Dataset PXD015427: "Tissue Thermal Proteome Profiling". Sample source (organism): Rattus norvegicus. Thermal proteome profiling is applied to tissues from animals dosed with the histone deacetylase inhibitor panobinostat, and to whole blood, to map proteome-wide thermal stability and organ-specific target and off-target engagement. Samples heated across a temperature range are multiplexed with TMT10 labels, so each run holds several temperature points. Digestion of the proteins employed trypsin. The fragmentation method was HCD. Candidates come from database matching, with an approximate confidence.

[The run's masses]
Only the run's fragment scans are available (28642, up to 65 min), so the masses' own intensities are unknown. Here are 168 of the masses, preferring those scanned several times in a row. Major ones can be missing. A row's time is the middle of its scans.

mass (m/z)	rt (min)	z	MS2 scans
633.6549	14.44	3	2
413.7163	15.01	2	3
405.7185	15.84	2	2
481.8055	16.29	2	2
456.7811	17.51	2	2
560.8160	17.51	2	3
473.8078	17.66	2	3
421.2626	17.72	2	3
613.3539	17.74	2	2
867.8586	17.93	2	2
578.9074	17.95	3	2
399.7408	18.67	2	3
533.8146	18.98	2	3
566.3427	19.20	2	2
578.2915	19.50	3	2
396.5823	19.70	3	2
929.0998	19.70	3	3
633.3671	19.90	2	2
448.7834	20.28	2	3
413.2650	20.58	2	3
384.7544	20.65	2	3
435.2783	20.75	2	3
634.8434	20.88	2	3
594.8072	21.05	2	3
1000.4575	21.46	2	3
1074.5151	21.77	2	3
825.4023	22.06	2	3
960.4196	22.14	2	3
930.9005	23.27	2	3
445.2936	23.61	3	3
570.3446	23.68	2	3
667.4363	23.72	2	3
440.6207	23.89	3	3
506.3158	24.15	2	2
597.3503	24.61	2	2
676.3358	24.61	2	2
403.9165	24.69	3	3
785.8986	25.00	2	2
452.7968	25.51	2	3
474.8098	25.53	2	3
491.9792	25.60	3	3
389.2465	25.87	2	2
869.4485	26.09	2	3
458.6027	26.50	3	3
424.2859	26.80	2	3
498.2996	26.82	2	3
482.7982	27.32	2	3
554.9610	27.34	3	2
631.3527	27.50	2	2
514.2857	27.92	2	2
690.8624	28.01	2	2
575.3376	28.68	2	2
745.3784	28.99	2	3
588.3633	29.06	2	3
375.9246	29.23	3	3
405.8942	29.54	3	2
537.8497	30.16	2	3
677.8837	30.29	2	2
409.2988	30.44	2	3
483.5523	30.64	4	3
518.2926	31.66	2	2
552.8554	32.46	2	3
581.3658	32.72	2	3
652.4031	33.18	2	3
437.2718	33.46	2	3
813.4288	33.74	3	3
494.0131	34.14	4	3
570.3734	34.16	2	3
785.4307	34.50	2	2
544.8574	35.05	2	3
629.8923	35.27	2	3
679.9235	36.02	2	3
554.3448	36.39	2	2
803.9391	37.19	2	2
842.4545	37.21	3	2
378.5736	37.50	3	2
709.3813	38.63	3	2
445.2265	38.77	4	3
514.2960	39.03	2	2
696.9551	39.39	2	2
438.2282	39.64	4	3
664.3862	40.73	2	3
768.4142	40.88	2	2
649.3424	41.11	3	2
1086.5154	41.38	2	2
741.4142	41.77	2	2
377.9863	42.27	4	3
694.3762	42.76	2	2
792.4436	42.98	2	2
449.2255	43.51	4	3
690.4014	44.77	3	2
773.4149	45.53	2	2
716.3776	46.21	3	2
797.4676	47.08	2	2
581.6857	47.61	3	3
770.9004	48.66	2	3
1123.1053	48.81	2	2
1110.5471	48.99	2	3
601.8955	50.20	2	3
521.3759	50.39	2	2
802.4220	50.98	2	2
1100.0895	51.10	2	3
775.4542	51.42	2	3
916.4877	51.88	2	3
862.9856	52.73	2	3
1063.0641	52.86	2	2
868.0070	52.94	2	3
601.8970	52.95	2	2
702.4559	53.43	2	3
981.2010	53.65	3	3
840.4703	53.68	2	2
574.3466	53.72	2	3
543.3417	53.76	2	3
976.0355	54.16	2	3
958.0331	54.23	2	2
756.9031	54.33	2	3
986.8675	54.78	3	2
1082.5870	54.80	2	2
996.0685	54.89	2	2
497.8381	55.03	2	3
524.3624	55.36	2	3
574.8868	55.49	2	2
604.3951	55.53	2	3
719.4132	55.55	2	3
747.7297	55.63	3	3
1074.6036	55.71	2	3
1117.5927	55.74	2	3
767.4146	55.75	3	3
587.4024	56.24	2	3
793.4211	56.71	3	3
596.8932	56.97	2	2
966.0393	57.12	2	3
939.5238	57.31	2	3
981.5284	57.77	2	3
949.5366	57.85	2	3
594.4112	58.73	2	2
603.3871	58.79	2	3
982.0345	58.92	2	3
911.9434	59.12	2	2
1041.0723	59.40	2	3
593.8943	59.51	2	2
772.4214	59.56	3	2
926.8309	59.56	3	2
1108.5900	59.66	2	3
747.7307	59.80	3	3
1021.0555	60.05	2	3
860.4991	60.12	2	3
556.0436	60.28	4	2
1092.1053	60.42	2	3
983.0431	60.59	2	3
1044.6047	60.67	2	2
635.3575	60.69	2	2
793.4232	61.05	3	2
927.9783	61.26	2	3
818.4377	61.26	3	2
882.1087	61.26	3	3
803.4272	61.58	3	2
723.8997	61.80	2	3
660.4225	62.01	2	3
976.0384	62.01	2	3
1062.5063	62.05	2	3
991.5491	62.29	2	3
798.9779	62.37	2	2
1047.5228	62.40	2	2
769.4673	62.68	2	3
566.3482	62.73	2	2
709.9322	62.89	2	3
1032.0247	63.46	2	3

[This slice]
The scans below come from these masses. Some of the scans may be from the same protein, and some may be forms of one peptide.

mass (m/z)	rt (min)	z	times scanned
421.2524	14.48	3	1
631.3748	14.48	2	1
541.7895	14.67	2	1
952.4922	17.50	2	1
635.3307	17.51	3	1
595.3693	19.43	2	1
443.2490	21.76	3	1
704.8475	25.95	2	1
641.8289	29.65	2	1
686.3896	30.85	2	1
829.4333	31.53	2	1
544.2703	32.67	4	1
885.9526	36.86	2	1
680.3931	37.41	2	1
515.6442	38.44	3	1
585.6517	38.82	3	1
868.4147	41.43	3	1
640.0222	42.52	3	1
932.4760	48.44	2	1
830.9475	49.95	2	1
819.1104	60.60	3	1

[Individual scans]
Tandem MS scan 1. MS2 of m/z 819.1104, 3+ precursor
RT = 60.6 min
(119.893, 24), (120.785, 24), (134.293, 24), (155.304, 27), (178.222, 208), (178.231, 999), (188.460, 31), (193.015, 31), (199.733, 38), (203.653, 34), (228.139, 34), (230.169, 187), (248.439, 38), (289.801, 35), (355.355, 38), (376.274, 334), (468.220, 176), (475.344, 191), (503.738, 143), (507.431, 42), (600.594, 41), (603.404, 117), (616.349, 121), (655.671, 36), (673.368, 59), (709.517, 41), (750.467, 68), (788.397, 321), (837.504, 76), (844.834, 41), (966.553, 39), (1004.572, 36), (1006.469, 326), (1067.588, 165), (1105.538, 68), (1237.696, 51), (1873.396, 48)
What each peak is: 230.169 [cleaved tag], 376.274 [y1], 475.344 [y2], 603.404 [y3], 616.349 [b4], 673.368 [b5], 750.467 [y4], 788.397 [b6], 837.504 [y5], 966.553 [y6], 1006.469 [b8], 1067.588 [y7], 1105.538 [b9], 1237.696 [y9]
Peptide: [TMT6plex]-EGSIGDM[Oxidation]AVLGITESFQVK[TMT6plex] - high
Protein: T-complex protein 1 subunit beta (Cct2, Q5XIM9)

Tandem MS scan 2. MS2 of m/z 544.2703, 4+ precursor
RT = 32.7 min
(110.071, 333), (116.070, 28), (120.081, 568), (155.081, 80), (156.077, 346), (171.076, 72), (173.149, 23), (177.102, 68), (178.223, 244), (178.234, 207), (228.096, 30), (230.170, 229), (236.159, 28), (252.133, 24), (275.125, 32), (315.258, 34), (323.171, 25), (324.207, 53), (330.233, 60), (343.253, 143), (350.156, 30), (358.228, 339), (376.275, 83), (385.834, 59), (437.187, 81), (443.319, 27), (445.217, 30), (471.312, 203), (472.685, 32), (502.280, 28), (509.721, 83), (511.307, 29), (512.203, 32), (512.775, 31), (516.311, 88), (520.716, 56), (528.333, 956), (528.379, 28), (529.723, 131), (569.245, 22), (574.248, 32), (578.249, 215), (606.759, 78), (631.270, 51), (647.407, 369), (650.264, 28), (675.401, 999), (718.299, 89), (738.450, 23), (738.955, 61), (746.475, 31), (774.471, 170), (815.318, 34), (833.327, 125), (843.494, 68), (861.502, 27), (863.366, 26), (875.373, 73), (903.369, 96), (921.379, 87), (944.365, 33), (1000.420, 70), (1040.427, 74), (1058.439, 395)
What each peak is: 110.071 [imm H], 120.081 [imm F], 155.081 [int(GP)], 156.077 [y1], 230.170 [cleaved tag], 252.133 [int(GPP)], 275.125 [y2-H2O], 315.258 [a1], 323.171 [int(PPQ)], 343.253 [b1], 350.156 [y3], 385.834 [y11+++], 437.187 [y4], 443.319 [a2], 471.312 [b2], 472.685 [y9-NH3++], 511.307 [b3-NH3], 520.716 [y10-H2O++], 528.333 [b3], 529.723 [y10++], 569.245 [y11-H2O++], 574.248 [y5], 578.249 [y11++], 606.759 [y12++], 631.270 [y6], 647.407 [a4], 675.401 [b4], 718.299 [y7], 746.475 [a5], 774.471 [b5], 815.318 [y8-H2O], 833.327 [y8], 843.494 [b6-H2O], 861.502 [b6], 944.365 [y9-NH3], 1040.427 [y10-H2O], 1058.439 [y10]
Peptide: [TMT6plex]-LQGFVSTGPPQDSGHSGHH - high
Protein: SEC14-like lipid binding 4 (Sec14l4, D3ZUU8)

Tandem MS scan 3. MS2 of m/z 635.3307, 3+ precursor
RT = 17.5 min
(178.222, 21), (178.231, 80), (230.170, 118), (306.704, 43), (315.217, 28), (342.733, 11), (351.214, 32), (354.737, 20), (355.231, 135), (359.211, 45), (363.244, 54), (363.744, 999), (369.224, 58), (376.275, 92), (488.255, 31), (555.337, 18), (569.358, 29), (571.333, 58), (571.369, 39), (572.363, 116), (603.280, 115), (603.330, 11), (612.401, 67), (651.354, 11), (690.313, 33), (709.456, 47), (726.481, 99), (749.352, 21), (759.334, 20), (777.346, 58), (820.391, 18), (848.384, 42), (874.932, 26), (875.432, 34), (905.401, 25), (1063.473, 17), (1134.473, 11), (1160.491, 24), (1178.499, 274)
What each peak is: 230.170 [cleaved tag], 306.704 [y3-NH3++], 315.217 [y3++], 351.214 [int(PPR)], 355.231 [y4-NH3++], 359.211 [b1], 363.744 [y4++], 376.275 [y1], 488.255 [b2], 603.280 [b3], 612.401 [y3-NH3], 651.354 [y11++], 690.313 [b4], 709.456 [y4-NH3], 726.481 [y4], 749.352 [a5], 759.334 [b5-H2O], 777.346 [b5], 820.391 [a6], 848.384 [b6], 905.401 [b7], 1063.473 [b9], 1160.491 [b10-H2O], 1178.499 [b10]
Peptide: [TMT6plex]-EEDSSAGTGDPPRK[TMT6plex] - high
Protein: Ubiquitin carboxyl-terminal hydrolase (Usp5, A6ILL7)

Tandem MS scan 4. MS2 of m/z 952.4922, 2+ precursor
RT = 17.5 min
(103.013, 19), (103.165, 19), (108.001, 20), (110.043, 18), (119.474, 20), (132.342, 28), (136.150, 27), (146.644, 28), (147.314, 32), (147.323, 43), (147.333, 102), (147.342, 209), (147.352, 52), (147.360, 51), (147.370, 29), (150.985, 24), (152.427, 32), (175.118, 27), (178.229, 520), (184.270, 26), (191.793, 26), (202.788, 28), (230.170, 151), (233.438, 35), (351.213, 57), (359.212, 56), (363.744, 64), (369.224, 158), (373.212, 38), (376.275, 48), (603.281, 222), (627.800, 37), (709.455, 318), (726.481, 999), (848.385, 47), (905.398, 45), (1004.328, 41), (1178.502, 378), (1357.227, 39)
The same neutral mass as scan 3, at another charge and at about the same time. The peaks in common include that scan's b1, b3, b6, b7, b10, y1 and y4.
What each peak is: 230.170 [cleaved tag], 351.213 [int(PPR)], 359.212 [b1], 376.275 [y1], 603.281 [b3], 709.455 [y4-NH3], 726.481 [y4], 848.385 [b6], 905.398 [b7], 1178.502 [b10]
Peptide: [TMT6plex]-EEDSSAGTGDPPRK[TMT6plex] - fairly high
Protein: Ubiquitin carboxyl-terminal hydrolase (Usp5, A6ILL7)

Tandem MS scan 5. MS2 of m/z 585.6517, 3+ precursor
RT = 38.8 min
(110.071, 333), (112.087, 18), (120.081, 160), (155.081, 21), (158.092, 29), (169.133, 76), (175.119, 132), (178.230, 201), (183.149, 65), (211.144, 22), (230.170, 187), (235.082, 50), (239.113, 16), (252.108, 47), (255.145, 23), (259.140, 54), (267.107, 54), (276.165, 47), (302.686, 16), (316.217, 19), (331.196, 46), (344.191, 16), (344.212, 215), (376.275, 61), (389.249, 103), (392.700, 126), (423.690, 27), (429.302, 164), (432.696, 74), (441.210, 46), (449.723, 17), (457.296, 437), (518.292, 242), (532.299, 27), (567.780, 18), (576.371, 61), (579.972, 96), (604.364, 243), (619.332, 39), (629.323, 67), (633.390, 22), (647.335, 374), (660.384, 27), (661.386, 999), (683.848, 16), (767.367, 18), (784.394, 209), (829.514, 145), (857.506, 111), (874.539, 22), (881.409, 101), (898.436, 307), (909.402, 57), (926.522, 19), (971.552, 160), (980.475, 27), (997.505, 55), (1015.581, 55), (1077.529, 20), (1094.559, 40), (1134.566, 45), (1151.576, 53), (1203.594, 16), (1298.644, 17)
What each peak is: 110.071 [imm H], 112.087 [imm R-NH3], 120.081 [imm F], 155.081 [int(GP)], 158.092 [y1-NH3], 175.119 [y1], 230.170 [cleaved tag], 239.113 [int(HE-CO)], 252.108 [int(NH)], 259.140 [y2-NH3], 267.107 [int(HE)], 276.165 [y2], 316.217 [a1], 344.212 [b1], 389.249 [y3], 392.700 [y6++], 429.302 [a2], 441.210 [y7-NH3++], 449.723 [y7++], 457.296 [b2], 518.292 [y4], 567.780 [y10-NH3++], 576.371 [a3], 579.972 [precursor-NH3+++], 604.364 [b3], 619.332 [b9++], 629.323 [y5-H2O], 633.390 [a4], 647.335 [y5], 661.386 [b4], 683.848 [b10++], 767.367 [y6-NH3], 784.394 [y6], 829.514 [a6], 857.506 [b6], 881.409 [y7-NH3], 898.436 [y7], 971.552 [b7], 980.475 [y8-NH3], 997.505 [y8], 1077.529 [y9-NH3], 1094.559 [y9], 1151.576 [y10], 1298.644 [y11]
Peptide: [TMT6plex]-NLFGPVNHEELTR - high
Protein: Cyclin-dependent kinase inhibitor 1B (Cdkn1b, A0ABK0LCD0)

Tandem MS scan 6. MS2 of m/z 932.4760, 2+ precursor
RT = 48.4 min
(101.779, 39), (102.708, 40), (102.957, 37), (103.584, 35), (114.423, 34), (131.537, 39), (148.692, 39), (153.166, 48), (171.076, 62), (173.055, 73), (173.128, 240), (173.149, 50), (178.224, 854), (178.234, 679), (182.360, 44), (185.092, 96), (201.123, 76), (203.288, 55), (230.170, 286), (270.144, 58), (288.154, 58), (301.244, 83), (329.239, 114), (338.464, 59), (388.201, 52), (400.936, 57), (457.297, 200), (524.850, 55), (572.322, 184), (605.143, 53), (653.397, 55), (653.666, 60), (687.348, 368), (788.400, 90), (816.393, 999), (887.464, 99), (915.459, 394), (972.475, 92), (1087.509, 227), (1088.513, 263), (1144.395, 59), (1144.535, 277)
What each peak is: 173.055 [int(GD)], 173.128 [int(VT-CO)], 201.123 [int(VT)], 230.170 [cleaved tag], 270.144 [int(TSV-H2O)], 288.154 [int(TSV)], 301.244 [a1], 329.239 [b1], 457.297 [b2], 572.322 [b3], 687.348 [b4], 788.400 [a5], 816.393 [b5], 887.464 [a6], 915.459 [b6], 972.475 [b7], 1087.509 [b8], 1088.513 [b8 isotope], 1144.535 [b9]
Peptide: [TMT6plex]-VQDDEVGDGTTSVTVL - high
Protein: T-complex protein 1 subunit beta (Cct2, Q5XIM9)

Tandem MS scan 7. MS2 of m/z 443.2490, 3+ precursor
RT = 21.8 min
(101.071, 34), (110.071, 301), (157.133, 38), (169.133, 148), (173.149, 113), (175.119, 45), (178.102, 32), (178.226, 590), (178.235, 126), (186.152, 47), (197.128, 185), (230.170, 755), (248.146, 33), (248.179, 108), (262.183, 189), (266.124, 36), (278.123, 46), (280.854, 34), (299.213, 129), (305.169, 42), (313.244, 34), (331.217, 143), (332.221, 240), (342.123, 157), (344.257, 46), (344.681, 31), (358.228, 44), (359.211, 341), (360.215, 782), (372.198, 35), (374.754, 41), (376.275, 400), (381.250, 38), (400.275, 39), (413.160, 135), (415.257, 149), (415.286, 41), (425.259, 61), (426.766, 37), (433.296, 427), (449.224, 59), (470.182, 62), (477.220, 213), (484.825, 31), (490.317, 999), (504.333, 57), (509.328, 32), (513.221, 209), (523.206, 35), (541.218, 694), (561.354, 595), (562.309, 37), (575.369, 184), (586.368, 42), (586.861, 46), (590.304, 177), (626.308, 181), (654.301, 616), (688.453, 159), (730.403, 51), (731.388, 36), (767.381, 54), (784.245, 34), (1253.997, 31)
What each peak is: 110.071 [imm H], 230.170 [cleaved tag], 266.124 [int(GHA)], 278.123 [b3-CH4SO], 342.123 [b3], 376.275 [y1], 413.160 [b4], 415.286 [y2-H2O], 433.296 [y2], 470.182 [b5], 477.220 [b6-CH4SO], 490.317 [y3], 513.221 [a6], 523.206 [b6-H2O], 541.218 [b6], 561.354 [y4], 590.304 [b7-CH4SO], 626.308 [a7], 654.301 [b7], 767.381 [b8]
Peptide: M[Oxidation]GHAGAIIAGGK[TMT6plex] - low; else MGH[Oxidation]AGAIIAGGK[TMT6plex] - very low
The site of the modification is ambiguous.
Protein: Succinate--CoA ligase [ADP/GDP-forming] subunit alpha, mitochondrial (Suclg1, P13086)

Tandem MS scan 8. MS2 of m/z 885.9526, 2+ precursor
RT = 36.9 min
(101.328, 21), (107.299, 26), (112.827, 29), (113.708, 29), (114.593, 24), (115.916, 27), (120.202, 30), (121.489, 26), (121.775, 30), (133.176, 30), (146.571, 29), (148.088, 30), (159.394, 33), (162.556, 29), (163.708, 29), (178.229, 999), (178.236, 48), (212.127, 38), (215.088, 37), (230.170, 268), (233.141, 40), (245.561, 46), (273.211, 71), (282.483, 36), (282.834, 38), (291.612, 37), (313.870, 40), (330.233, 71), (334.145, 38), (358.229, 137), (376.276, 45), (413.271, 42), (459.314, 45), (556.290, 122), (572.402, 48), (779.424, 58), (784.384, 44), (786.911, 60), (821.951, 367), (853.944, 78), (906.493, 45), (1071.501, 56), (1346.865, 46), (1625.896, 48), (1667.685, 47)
What each peak is: none made
Peptide: no peptide assigned

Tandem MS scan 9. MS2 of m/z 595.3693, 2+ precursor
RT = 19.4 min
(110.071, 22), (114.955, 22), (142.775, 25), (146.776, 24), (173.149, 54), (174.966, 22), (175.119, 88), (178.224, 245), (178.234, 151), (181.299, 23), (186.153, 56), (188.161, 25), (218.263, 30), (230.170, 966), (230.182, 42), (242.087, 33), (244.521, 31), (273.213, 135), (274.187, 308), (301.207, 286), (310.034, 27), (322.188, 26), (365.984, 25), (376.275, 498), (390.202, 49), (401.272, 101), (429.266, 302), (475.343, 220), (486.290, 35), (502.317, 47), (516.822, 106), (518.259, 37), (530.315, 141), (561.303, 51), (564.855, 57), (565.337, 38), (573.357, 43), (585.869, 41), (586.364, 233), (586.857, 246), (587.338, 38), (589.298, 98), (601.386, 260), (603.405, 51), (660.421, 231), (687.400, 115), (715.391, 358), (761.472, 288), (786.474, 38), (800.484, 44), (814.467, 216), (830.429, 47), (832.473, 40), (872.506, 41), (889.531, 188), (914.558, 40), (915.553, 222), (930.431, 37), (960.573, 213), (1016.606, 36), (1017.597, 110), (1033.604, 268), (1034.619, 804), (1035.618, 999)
What each peak is: 230.170 [cleaved tag], 273.213 [a1], 301.207 [b1], 376.275 [y1], 401.272 [a2], 429.266 [b2], 475.343 [y2], 502.317 [a3], 530.315 [b3], 586.364 [precursor-H2O++], 586.857 [precursor-NH3++], 587.338 [b4], 603.405 [y3], 660.421 [y4], 687.400 [a5], 715.391 [b5], 761.472 [y5], 814.467 [b6], 872.506 [y6-NH3], 889.531 [y6]
Peptide: [TMT6plex]-AQTGQVK[TMT6plex] - high
Protein: Multidrug resistance-associated protein 1 (Abcc1, Q8CG09)
Probable second peptide in the scan: [TMT6plex]-C[Carbamidomethyl]AGAPQK[TMT6plex] [z=2] - 518.259 [b3], 589.298 [b4], 601.386 [y3], 800.484 [y6]

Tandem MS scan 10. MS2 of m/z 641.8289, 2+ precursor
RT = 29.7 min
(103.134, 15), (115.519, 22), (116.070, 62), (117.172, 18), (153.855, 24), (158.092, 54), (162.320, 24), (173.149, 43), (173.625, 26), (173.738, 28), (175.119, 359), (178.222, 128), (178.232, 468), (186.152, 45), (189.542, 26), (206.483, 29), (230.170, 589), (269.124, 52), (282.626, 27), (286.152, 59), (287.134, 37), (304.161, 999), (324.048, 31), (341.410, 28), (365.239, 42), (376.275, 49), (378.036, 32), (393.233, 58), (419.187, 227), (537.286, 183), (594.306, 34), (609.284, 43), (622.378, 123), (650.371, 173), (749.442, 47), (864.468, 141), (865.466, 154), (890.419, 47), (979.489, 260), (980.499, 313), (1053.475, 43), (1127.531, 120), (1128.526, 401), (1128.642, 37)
What each peak is: 158.092 [y1-NH3], 175.119 [y1], 230.170 [cleaved tag], 286.152 [y2-H2O], 287.134 [y2-NH3], 304.161 [y2], 365.239 [a1], 393.233 [b1], 419.187 [y3], 537.286 [b3], 622.378 [a4], 650.371 [b4], 749.442 [b5], 864.468 [b6], 865.466 [b6 isotope], 890.419 [y8], 979.489 [b7], 980.499 [b7 isotope]
Peptide: [TMT6plex]-YGSIVDDER - high
Protein: IQ motif containing GTPase activating protein 2 (Iqgap2, A0A8I6AM38)

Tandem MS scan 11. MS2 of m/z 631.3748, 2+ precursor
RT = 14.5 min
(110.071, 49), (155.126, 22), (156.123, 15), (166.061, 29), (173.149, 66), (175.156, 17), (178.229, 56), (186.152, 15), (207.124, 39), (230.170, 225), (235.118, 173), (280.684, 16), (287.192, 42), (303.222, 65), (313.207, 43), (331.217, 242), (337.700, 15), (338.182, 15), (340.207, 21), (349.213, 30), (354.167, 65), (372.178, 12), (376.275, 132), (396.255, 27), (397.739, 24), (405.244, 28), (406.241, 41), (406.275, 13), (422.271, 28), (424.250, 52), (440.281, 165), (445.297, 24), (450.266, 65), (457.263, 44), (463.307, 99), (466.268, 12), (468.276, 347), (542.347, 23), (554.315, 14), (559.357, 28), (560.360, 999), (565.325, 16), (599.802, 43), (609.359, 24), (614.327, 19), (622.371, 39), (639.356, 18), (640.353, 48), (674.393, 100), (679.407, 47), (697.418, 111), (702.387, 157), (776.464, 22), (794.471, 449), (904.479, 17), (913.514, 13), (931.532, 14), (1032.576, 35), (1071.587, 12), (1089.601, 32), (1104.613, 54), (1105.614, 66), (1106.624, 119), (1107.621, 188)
What each peak is: 110.071 [imm H], 207.124 [int(HP-CO)], 230.170 [cleaved tag], 235.118 [int(HP)], 303.222 [a1], 331.217 [b1], 340.207 [y4-H2O++], 349.213 [y4++], 372.178 [int(HPH)], 376.275 [y1], 397.739 [y5++], 440.281 [a2], 445.297 [y2-H2O], 450.266 [b2-H2O], 457.263 [y6-H2O++], 463.307 [y2], 466.268 [y6++], 468.276 [b2], 542.347 [y3-H2O], 560.360 [y3], 565.325 [b3], 622.371 [precursor-H2O++], 674.393 [a4], 679.407 [y4-H2O], 697.418 [y4], 702.387 [b4], 776.464 [y5-H2O], 794.471 [y5], 913.514 [y6-H2O], 931.532 [y6]
Peptide: [TMT6plex]-THPHPSK[TMT6plex] - high
Protein: Serine/threonine-protein phosphatase (Ppp3cc, E2CWF0)

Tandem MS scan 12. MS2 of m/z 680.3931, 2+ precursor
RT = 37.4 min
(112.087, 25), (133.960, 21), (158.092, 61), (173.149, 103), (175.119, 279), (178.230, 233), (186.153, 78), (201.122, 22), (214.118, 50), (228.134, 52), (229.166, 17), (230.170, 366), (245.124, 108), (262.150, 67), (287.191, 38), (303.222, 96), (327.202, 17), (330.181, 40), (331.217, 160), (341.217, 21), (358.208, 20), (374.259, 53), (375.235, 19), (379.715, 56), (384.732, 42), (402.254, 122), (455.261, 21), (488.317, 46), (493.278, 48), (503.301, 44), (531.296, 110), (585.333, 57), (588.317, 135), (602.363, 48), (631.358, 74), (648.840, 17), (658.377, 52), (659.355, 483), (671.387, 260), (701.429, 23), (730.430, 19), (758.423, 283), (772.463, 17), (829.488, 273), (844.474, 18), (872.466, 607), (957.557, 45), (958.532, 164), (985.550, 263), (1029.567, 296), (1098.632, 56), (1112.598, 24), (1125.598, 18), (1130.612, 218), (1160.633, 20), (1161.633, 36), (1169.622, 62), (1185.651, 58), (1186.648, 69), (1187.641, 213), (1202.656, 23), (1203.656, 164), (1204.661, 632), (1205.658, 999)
What each peak is: 112.087 [imm R-NH3], 158.092 [y1-NH3], 175.119 [y1], 201.122 [int(IS)], 214.118 [int(VN)], 228.134 [int(NL)], 230.170 [cleaved tag], 245.124 [y2-NH3], 262.150 [y2], 303.222 [a1], 327.202 [int(VNL)], 331.217 [b1], 341.217 [int(NLI)], 358.208 [y3-NH3], 374.259 [a2], 375.235 [y3], 402.254 [b2], 488.317 [y4], 503.301 [a3], 531.296 [b3], 585.333 [y5-NH3], 588.317 [b4], 602.363 [y5], 631.358 [a5], 659.355 [b5], 671.387 [precursor-H2O++], 701.429 [y6], 730.430 [a6], 758.423 [b6], 772.463 [y7], 829.488 [y8], 844.474 [a7], 872.466 [b7], 957.557 [a8], 958.532 [y9], 985.550 [b8], 1029.567 [y10], 1098.632 [b9]
Peptide: [TMT6plex]-TAEGAVNLISR - high
Protein: Methylenetetrahydrofolate reductase (Mthfr, A6IU41)

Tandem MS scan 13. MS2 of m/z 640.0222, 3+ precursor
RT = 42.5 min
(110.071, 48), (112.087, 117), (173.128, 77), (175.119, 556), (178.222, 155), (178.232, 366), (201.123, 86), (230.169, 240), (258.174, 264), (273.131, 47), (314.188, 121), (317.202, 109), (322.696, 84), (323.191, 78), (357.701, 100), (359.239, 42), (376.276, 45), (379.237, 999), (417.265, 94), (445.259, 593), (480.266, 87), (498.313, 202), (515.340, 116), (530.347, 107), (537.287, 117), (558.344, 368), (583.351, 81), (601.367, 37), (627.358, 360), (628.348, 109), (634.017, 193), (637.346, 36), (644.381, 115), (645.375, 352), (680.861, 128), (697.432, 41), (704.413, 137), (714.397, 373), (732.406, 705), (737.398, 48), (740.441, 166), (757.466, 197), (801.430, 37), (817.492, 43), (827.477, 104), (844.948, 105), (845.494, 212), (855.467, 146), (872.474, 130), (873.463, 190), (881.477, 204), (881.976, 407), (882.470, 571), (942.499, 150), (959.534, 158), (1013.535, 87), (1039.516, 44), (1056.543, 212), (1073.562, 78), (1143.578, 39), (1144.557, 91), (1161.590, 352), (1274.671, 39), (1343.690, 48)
What each peak is: 112.087 [imm R-NH3], 173.128 [int(IS-CO)], 175.119 [y1], 201.123 [int(IS)], 230.169 [cleaved tag], 258.174 [y4++], 317.202 [b1], 322.696 [y5++], 379.237 [y6++], 417.265 [a2], 445.259 [b2], 480.266 [y8++], 498.313 [y4-NH3], 515.340 [y4], 530.347 [a3], 537.287 [y9++], 558.344 [b3], 628.348 [b4-NH3], 634.017 [precursor-H2O+++], 637.346 [y11++], 644.381 [y5], 645.375 [b4], 680.861 [y12++], 704.413 [a5], 714.397 [b5-H2O], 732.406 [b5], 737.398 [y13++], 740.441 [y6-NH3], 757.466 [y6], 801.430 [y14++], 817.492 [a6], 827.477 [b6-H2O], 845.494 [b6], 855.467 [y7-NH3], 872.474 [b14++], 942.499 [b7-NH3], 959.534 [b7], 1056.543 [y9-NH3], 1073.562 [y9], 1143.578 [b9-H2O], 1144.557 [b9-NH3], 1161.590 [b9], 1274.671 [b10], 1343.690 [y12-NH3]
Peptide: [TMT6plex]-SQISSINSDIEALRR - high
Protein: Myosin phosphatase Rho-interacting protein (Mprip, Q9ERE6)

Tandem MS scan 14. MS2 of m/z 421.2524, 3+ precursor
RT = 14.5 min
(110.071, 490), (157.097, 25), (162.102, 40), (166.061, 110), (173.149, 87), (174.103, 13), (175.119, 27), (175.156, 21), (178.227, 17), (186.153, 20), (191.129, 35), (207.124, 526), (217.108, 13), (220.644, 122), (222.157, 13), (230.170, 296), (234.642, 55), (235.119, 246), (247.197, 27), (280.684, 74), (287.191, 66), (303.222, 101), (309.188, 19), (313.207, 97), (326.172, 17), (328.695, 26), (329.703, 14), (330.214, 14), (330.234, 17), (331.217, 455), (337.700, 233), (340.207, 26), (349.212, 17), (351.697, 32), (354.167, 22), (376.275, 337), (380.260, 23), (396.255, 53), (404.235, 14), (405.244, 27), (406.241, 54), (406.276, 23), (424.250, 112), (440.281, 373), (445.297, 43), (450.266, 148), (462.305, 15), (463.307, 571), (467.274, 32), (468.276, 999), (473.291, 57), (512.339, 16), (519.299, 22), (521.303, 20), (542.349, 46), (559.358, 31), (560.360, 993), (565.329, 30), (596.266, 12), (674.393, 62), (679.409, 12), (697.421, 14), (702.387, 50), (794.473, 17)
Same neutral mass as scan 11, in a different charge state and at about the same time. The peaks in common include scan 11's b3, b4, y1, y2, y3, y4, y4++ and y5.
What each peak is: 110.071 [imm H], 207.124 [int(HP-CO)], 230.170 [cleaved tag], 234.642 [b2++], 235.119 [int(HP)], 280.684 [y3++], 303.222 [a1], 331.217 [b1], 340.207 [y4-H2O++], 349.212 [y4++], 351.697 [b4++], 376.275 [y1], 440.281 [a2], 445.297 [y2-H2O], 450.266 [b2-H2O], 463.307 [y2], 468.276 [b2], 542.349 [y3-H2O], 560.360 [y3], 565.329 [b3], 674.393 [a4], 679.409 [y4-H2O], 697.421 [y4], 702.387 [b4], 794.473 [y5]
Peptide: [TMT6plex]-THPHPSK[TMT6plex] - high
Protein: Serine/threonine-protein phosphatase (Ppp3cc, E2CWF0)

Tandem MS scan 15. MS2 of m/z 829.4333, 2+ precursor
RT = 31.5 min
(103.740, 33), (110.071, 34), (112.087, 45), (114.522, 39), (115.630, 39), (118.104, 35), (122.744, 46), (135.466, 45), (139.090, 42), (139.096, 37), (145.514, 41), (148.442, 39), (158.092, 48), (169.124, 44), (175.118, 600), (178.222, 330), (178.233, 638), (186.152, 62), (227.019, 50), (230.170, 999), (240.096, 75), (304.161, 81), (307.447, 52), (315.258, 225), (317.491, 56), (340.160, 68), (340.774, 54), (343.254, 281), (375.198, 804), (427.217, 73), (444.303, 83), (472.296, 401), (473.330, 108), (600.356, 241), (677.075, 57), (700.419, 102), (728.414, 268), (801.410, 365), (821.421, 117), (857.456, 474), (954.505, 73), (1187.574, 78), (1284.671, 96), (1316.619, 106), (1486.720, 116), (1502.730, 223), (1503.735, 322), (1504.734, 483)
What each peak is: 112.087 [imm R-NH3], 158.092 [y1-NH3], 175.118 [y1], 230.170 [cleaved tag], 304.161 [y2], 315.258 [a1], 343.254 [b1], 375.198 [y3], 427.217 [int(PLTD)], 444.303 [a2], 472.296 [b2], 600.356 [b3], 700.419 [a4], 728.414 [b4], 801.410 [y7], 857.456 [b5], 954.505 [b6]
Peptide: [TMT6plex]-LEQQEPLTDAER - high
Protein: Tight junction associated protein 1 (Tjap1, A0A8I6GDP5)

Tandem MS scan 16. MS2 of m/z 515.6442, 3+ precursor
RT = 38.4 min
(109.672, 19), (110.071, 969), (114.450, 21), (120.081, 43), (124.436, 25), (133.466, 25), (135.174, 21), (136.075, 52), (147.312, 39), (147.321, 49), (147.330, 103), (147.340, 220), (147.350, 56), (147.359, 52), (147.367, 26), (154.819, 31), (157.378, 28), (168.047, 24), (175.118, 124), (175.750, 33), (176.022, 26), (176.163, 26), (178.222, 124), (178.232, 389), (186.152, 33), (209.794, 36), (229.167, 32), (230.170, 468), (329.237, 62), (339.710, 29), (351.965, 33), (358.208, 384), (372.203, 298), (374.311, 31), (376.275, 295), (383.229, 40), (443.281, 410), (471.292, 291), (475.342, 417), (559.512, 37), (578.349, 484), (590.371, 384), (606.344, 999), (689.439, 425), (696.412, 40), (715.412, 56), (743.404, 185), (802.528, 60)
What each peak is: 110.071 [imm H], 136.075 [imm Y], 230.170 [cleaved tag], 329.237 [b1], 372.203 [b4++], 376.275 [y1], 443.281 [b2], 475.342 [y2], 578.349 [a3], 590.371 [y3], 606.344 [b3], 689.439 [y4], 715.412 [a4], 743.404 [b4], 802.528 [y5]
Peptide: [TMT6plex]-VNYHIVDVK[TMT6plex] - high
Protein: Methylenetetrahydrofolate reductase (Mthfr, A6IU41)

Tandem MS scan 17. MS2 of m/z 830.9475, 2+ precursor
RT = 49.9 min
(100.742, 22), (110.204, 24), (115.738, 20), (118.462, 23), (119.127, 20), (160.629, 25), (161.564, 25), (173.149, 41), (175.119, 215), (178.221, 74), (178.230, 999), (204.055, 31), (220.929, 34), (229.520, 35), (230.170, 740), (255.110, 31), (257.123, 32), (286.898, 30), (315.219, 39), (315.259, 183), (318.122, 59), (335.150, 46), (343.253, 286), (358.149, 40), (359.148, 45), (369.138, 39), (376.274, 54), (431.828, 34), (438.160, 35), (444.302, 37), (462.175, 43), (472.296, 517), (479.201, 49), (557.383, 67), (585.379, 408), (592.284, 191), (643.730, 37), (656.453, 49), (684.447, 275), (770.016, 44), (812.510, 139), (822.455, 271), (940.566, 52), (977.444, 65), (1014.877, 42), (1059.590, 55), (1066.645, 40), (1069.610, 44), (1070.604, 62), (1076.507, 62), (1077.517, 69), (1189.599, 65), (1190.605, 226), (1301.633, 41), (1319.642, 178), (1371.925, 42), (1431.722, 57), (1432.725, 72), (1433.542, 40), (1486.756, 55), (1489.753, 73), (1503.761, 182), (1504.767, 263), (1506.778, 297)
What each peak is: 175.119 [y1], 230.170 [cleaved tag], 315.259 [a1], 318.122 [y2-NH3], 335.150 [y2], 343.253 [b1], 444.302 [a2], 462.175 [y4-NH3], 472.296 [b2], 479.201 [y4], 557.383 [a3], 585.379 [b3], 592.284 [y5], 656.453 [a4], 684.447 [b4], 812.510 [b5], 940.566 [b6], 977.444 [y8], 1069.610 [b7], 1076.507 [y9], 1077.517 [y9 isotope], 1189.599 [y10], 1486.756 [b11]
Peptide: [TMT6plex]-LELVQQELGSC[Carbamidomethyl]R - high
Protein: AN1-type zinc finger protein 3 (Zfand3, Q5U2M7)

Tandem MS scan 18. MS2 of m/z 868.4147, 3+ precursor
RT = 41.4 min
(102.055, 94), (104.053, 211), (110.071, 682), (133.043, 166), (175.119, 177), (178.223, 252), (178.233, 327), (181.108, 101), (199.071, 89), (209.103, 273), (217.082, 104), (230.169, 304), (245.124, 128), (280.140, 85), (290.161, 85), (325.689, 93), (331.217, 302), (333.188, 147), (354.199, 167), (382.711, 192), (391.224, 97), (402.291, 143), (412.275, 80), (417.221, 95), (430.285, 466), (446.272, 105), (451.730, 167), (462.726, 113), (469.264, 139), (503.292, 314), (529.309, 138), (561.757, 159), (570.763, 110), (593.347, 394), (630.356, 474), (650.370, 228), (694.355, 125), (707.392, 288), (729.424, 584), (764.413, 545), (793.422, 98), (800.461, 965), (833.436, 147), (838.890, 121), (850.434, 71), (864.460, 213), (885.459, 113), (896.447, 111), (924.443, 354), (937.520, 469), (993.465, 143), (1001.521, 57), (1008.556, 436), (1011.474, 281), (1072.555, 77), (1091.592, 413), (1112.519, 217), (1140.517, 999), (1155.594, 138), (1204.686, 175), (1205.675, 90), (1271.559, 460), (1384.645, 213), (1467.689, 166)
What each peak is: 102.055 [imm E], 104.053 [imm M], 110.071 [imm H], 133.043 [imm C(cam)], 175.119 [y1], 181.108 [int(AH-CO)], 199.071 [int(SE-H2O)], 209.103 [int(AH)], 217.082 [int(SE)], 230.169 [cleaved tag], 245.124 [y2-NH3], 280.140 [int(AHA)], 331.217 [b1], 333.188 [y3], 402.291 [a2], 412.275 [b2-H2O], 430.285 [b2], 446.272 [y4], 529.309 [y5-CH4SO], 593.347 [b3], 630.356 [y6-CH4SO], 650.370 [b4], 694.355 [y6], 707.392 [b5], 729.424 [y7-CH4SO], 764.413 [b6], 793.422 [y7], 800.461 [y8-CH4SO], 864.460 [y8], 896.447 [a7], 924.443 [b7], 937.520 [y9-CH4SO], 993.465 [b8-H2O], 1001.521 [y9], 1008.556 [y10-CH4SO], 1011.474 [b8], 1072.555 [y10], 1112.519 [a9], 1140.517 [b9], 1155.594 [y11-CH4SO], 1271.559 [b10], 1384.645 [b11]
Peptide: [TMT6plex]-TVYGGGC[Carbamidomethyl]SEMLM[Oxidation]AHAVTM[Oxidation]LASR - high
Protein: T-complex protein 1 subunit beta (Cct2, Q5XIM9)

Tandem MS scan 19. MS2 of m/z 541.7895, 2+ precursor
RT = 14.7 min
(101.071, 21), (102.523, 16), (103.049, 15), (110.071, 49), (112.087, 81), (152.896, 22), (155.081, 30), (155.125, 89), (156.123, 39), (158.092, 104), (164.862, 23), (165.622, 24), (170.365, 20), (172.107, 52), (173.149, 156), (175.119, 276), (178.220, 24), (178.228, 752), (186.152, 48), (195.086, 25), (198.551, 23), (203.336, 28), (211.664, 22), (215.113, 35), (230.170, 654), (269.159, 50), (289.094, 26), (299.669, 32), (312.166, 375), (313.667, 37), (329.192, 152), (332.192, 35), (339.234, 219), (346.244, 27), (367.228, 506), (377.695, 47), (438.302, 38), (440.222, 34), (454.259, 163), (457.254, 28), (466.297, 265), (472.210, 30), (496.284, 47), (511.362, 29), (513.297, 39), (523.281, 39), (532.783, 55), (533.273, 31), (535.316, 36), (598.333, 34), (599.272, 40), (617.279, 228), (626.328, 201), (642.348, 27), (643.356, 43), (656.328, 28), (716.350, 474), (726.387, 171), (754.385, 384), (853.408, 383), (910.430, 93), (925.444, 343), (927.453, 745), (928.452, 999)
What each peak is: 101.071 [imm Q], 110.071 [imm H], 112.087 [imm R-NH3], 158.092 [y1-NH3], 175.119 [y1], 215.113 [y2-NH3], 230.170 [cleaved tag], 312.166 [y3-NH3], 329.192 [y3], 339.234 [a1], 367.228 [b1], 377.695 [b4++], 438.302 [a2], 440.222 [y4-NH3], 457.254 [y4], 466.297 [b2], 532.783 [precursor-H2O++], 533.273 [precursor-NH3++], 598.333 [a3], 617.279 [y5], 626.328 [b3], 716.350 [y6], 726.387 [a4], 754.385 [b4]
Peptide: [TMT6plex]-HVC[Carbamidomethyl]QPGR - high
Protein: Retinoic acid induced 17 (Predicted) (Zmiz1, A6KMH0)

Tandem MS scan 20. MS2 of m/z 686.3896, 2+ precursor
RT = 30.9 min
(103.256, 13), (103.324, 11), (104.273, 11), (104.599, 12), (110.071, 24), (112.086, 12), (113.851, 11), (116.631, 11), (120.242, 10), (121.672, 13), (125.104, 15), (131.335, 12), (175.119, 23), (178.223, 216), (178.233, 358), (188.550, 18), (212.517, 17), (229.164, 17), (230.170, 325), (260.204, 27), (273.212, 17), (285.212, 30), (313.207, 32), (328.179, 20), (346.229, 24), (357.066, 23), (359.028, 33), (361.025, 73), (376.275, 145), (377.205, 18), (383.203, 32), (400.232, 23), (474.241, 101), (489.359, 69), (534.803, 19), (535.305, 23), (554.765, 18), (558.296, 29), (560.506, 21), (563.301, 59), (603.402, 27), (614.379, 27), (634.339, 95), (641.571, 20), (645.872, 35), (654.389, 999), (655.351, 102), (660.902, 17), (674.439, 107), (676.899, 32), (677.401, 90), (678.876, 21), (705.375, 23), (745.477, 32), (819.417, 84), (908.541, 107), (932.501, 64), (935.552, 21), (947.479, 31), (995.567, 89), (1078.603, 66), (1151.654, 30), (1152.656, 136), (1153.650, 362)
What each peak is: 230.170 [cleaved tag], 376.275 [y1], 377.205 [b1], 489.359 [y2], 563.301 [b3-CH4SO], 603.402 [y3], 634.339 [b4-CH4SO], 654.389 [precursor-CH4SO++], 674.439 [y4], 705.375 [b5-CH4SO], 745.477 [y5], 819.417 [b6-CH4SO], 908.541 [y6], 932.501 [b7-CH4SO], 995.567 [y7]
Peptide: [TMT6plex]-M[Oxidation]SYAANLK[TMT6plex] - fairly high
Protein: E3 ubiquitin-protein ligase UBR5 (Ubr5, Q62671)

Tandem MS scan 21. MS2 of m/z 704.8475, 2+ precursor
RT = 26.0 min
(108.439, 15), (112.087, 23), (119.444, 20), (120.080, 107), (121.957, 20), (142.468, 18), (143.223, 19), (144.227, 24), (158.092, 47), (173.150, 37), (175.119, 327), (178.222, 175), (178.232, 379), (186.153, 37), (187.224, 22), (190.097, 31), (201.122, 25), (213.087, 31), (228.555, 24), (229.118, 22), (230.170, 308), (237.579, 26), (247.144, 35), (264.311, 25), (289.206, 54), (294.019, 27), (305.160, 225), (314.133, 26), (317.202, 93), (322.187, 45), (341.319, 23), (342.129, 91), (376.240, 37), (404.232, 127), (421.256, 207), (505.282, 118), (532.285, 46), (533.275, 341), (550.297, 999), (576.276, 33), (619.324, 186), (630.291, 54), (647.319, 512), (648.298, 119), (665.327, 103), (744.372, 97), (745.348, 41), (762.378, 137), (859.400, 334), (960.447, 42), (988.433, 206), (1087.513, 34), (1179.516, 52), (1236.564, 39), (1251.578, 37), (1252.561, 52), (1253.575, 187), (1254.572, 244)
What each peak is: 112.087 [imm R-NH3], 120.080 [imm F], 158.092 [y1-NH3], 175.119 [y1], 201.122 [int(EV-CO)], 213.087 [int(PN[Deamidated])], 229.118 [int(EV)], 230.170 [cleaved tag], 247.144 [int(VF)], 289.206 [a1], 305.160 [y2-NH3], 317.202 [b1], 322.187 [y2], 342.129 [int(PN[Deamidated]E)], 376.240 [a2], 404.232 [b2], 421.256 [y3], 505.282 [a3], 532.285 [y4-H2O], 533.275 [b3], 550.297 [y4], 619.324 [a4], 630.291 [b4-NH3], 647.319 [b4], 648.298 [y5-NH3], 665.327 [y5], 744.372 [b5], 745.348 [y6-NH3], 762.378 [y6], 859.400 [b6], 960.447 [a7], 988.433 [b7], 1087.513 [b8]
Peptide: [TMT6plex]-SSENPN[Deamidated]EVFR - high
Protein: Ubiquitin carboxyl-terminal hydrolase (Usp5, A6ILL7)

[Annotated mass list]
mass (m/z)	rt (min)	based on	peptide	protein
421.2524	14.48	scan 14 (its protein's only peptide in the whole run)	[TMT6plex]-THPHPSK[TMT6plex]	Ppp3cc (rests on one peptide)
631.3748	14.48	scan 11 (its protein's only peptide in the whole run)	[TMT6plex]-THPHPSK[TMT6plex]	Ppp3cc (rests on one peptide)
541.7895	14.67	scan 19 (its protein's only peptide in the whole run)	[TMT6plex]-HVC[Carbamidomethyl]QPGR	Zmiz1 (rests on one peptide)
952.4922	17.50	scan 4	[TMT6plex]-EEDSSAGTGDPPRK[TMT6plex]	Usp5
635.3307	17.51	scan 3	[TMT6plex]-EEDSSAGTGDPPRK[TMT6plex]	Usp5
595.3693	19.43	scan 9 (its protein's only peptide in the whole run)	[TMT6plex]-AQTGQVK[TMT6plex]	Abcc1 (rests on one peptide)
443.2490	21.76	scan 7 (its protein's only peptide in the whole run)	M[Oxidation]GHAGAIIAGGK[TMT6plex] (site uncertain)	Suclg1 (rests on one peptide)
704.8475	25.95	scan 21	[TMT6plex]-SSENPN[Deamidated]EVFR	Usp5
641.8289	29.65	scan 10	[TMT6plex]-YGSIVDDER	Iqgap2
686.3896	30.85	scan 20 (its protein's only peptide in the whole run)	[TMT6plex]-M[Oxidation]SYAANLK[TMT6plex]	Ubr5 (rests on one peptide)
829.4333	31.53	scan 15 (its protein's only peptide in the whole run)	[TMT6plex]-LEQQEPLTDAER	Tjap1 (rests on one peptide)
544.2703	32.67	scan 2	[TMT6plex]-LQGFVSTGPPQDSGHSGHH	Sec14l4
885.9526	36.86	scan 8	unknown	-
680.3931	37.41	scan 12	[TMT6plex]-TAEGAVNLISR	Mthfr
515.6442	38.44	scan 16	[TMT6plex]-VNYHIVDVK[TMT6plex]	Mthfr
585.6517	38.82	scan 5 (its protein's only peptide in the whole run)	[TMT6plex]-NLFGPVNHEELTR	Cdkn1b (rests on one peptide)
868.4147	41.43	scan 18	[TMT6plex]-TVYGGGC[Carbamidomethyl]SEMLM[Oxidation]AHAVTM[Oxidation]LASR	Cct2
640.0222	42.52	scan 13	[TMT6plex]-SQISSINSDIEALRR	Mprip
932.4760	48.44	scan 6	[TMT6plex]-VQDDEVGDGTTSVTVL	Cct2
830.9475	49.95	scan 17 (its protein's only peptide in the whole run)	[TMT6plex]-LELVQQELGSC[Carbamidomethyl]R	Zfand3 (rests on one peptide)
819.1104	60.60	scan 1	[TMT6plex]-EGSIGDM[Oxidation]AVLGITESFQVK[TMT6plex]	Cct2

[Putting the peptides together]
- Scans 1, 6 and 18: 3 peptides of T-complex protein 1 subunit beta (Cct2, Q5XIM9). These scans cover residues 90-105, 406-427 and 482-500 of its 535 residues.
- Scans 3, 4 and 21: 2 peptides of Ubiquitin carboxyl-terminal hydrolase (Usp5, A6ILL7). These scans cover residues 81-94 and 453-462 of its 858 residues.
- Scans 12 and 16: 2 peptides of Methylenetetrahydrofolate reductase (Mthfr, A6IU41). These scans cover residues 109-119 and 576-584 of its 695 residues.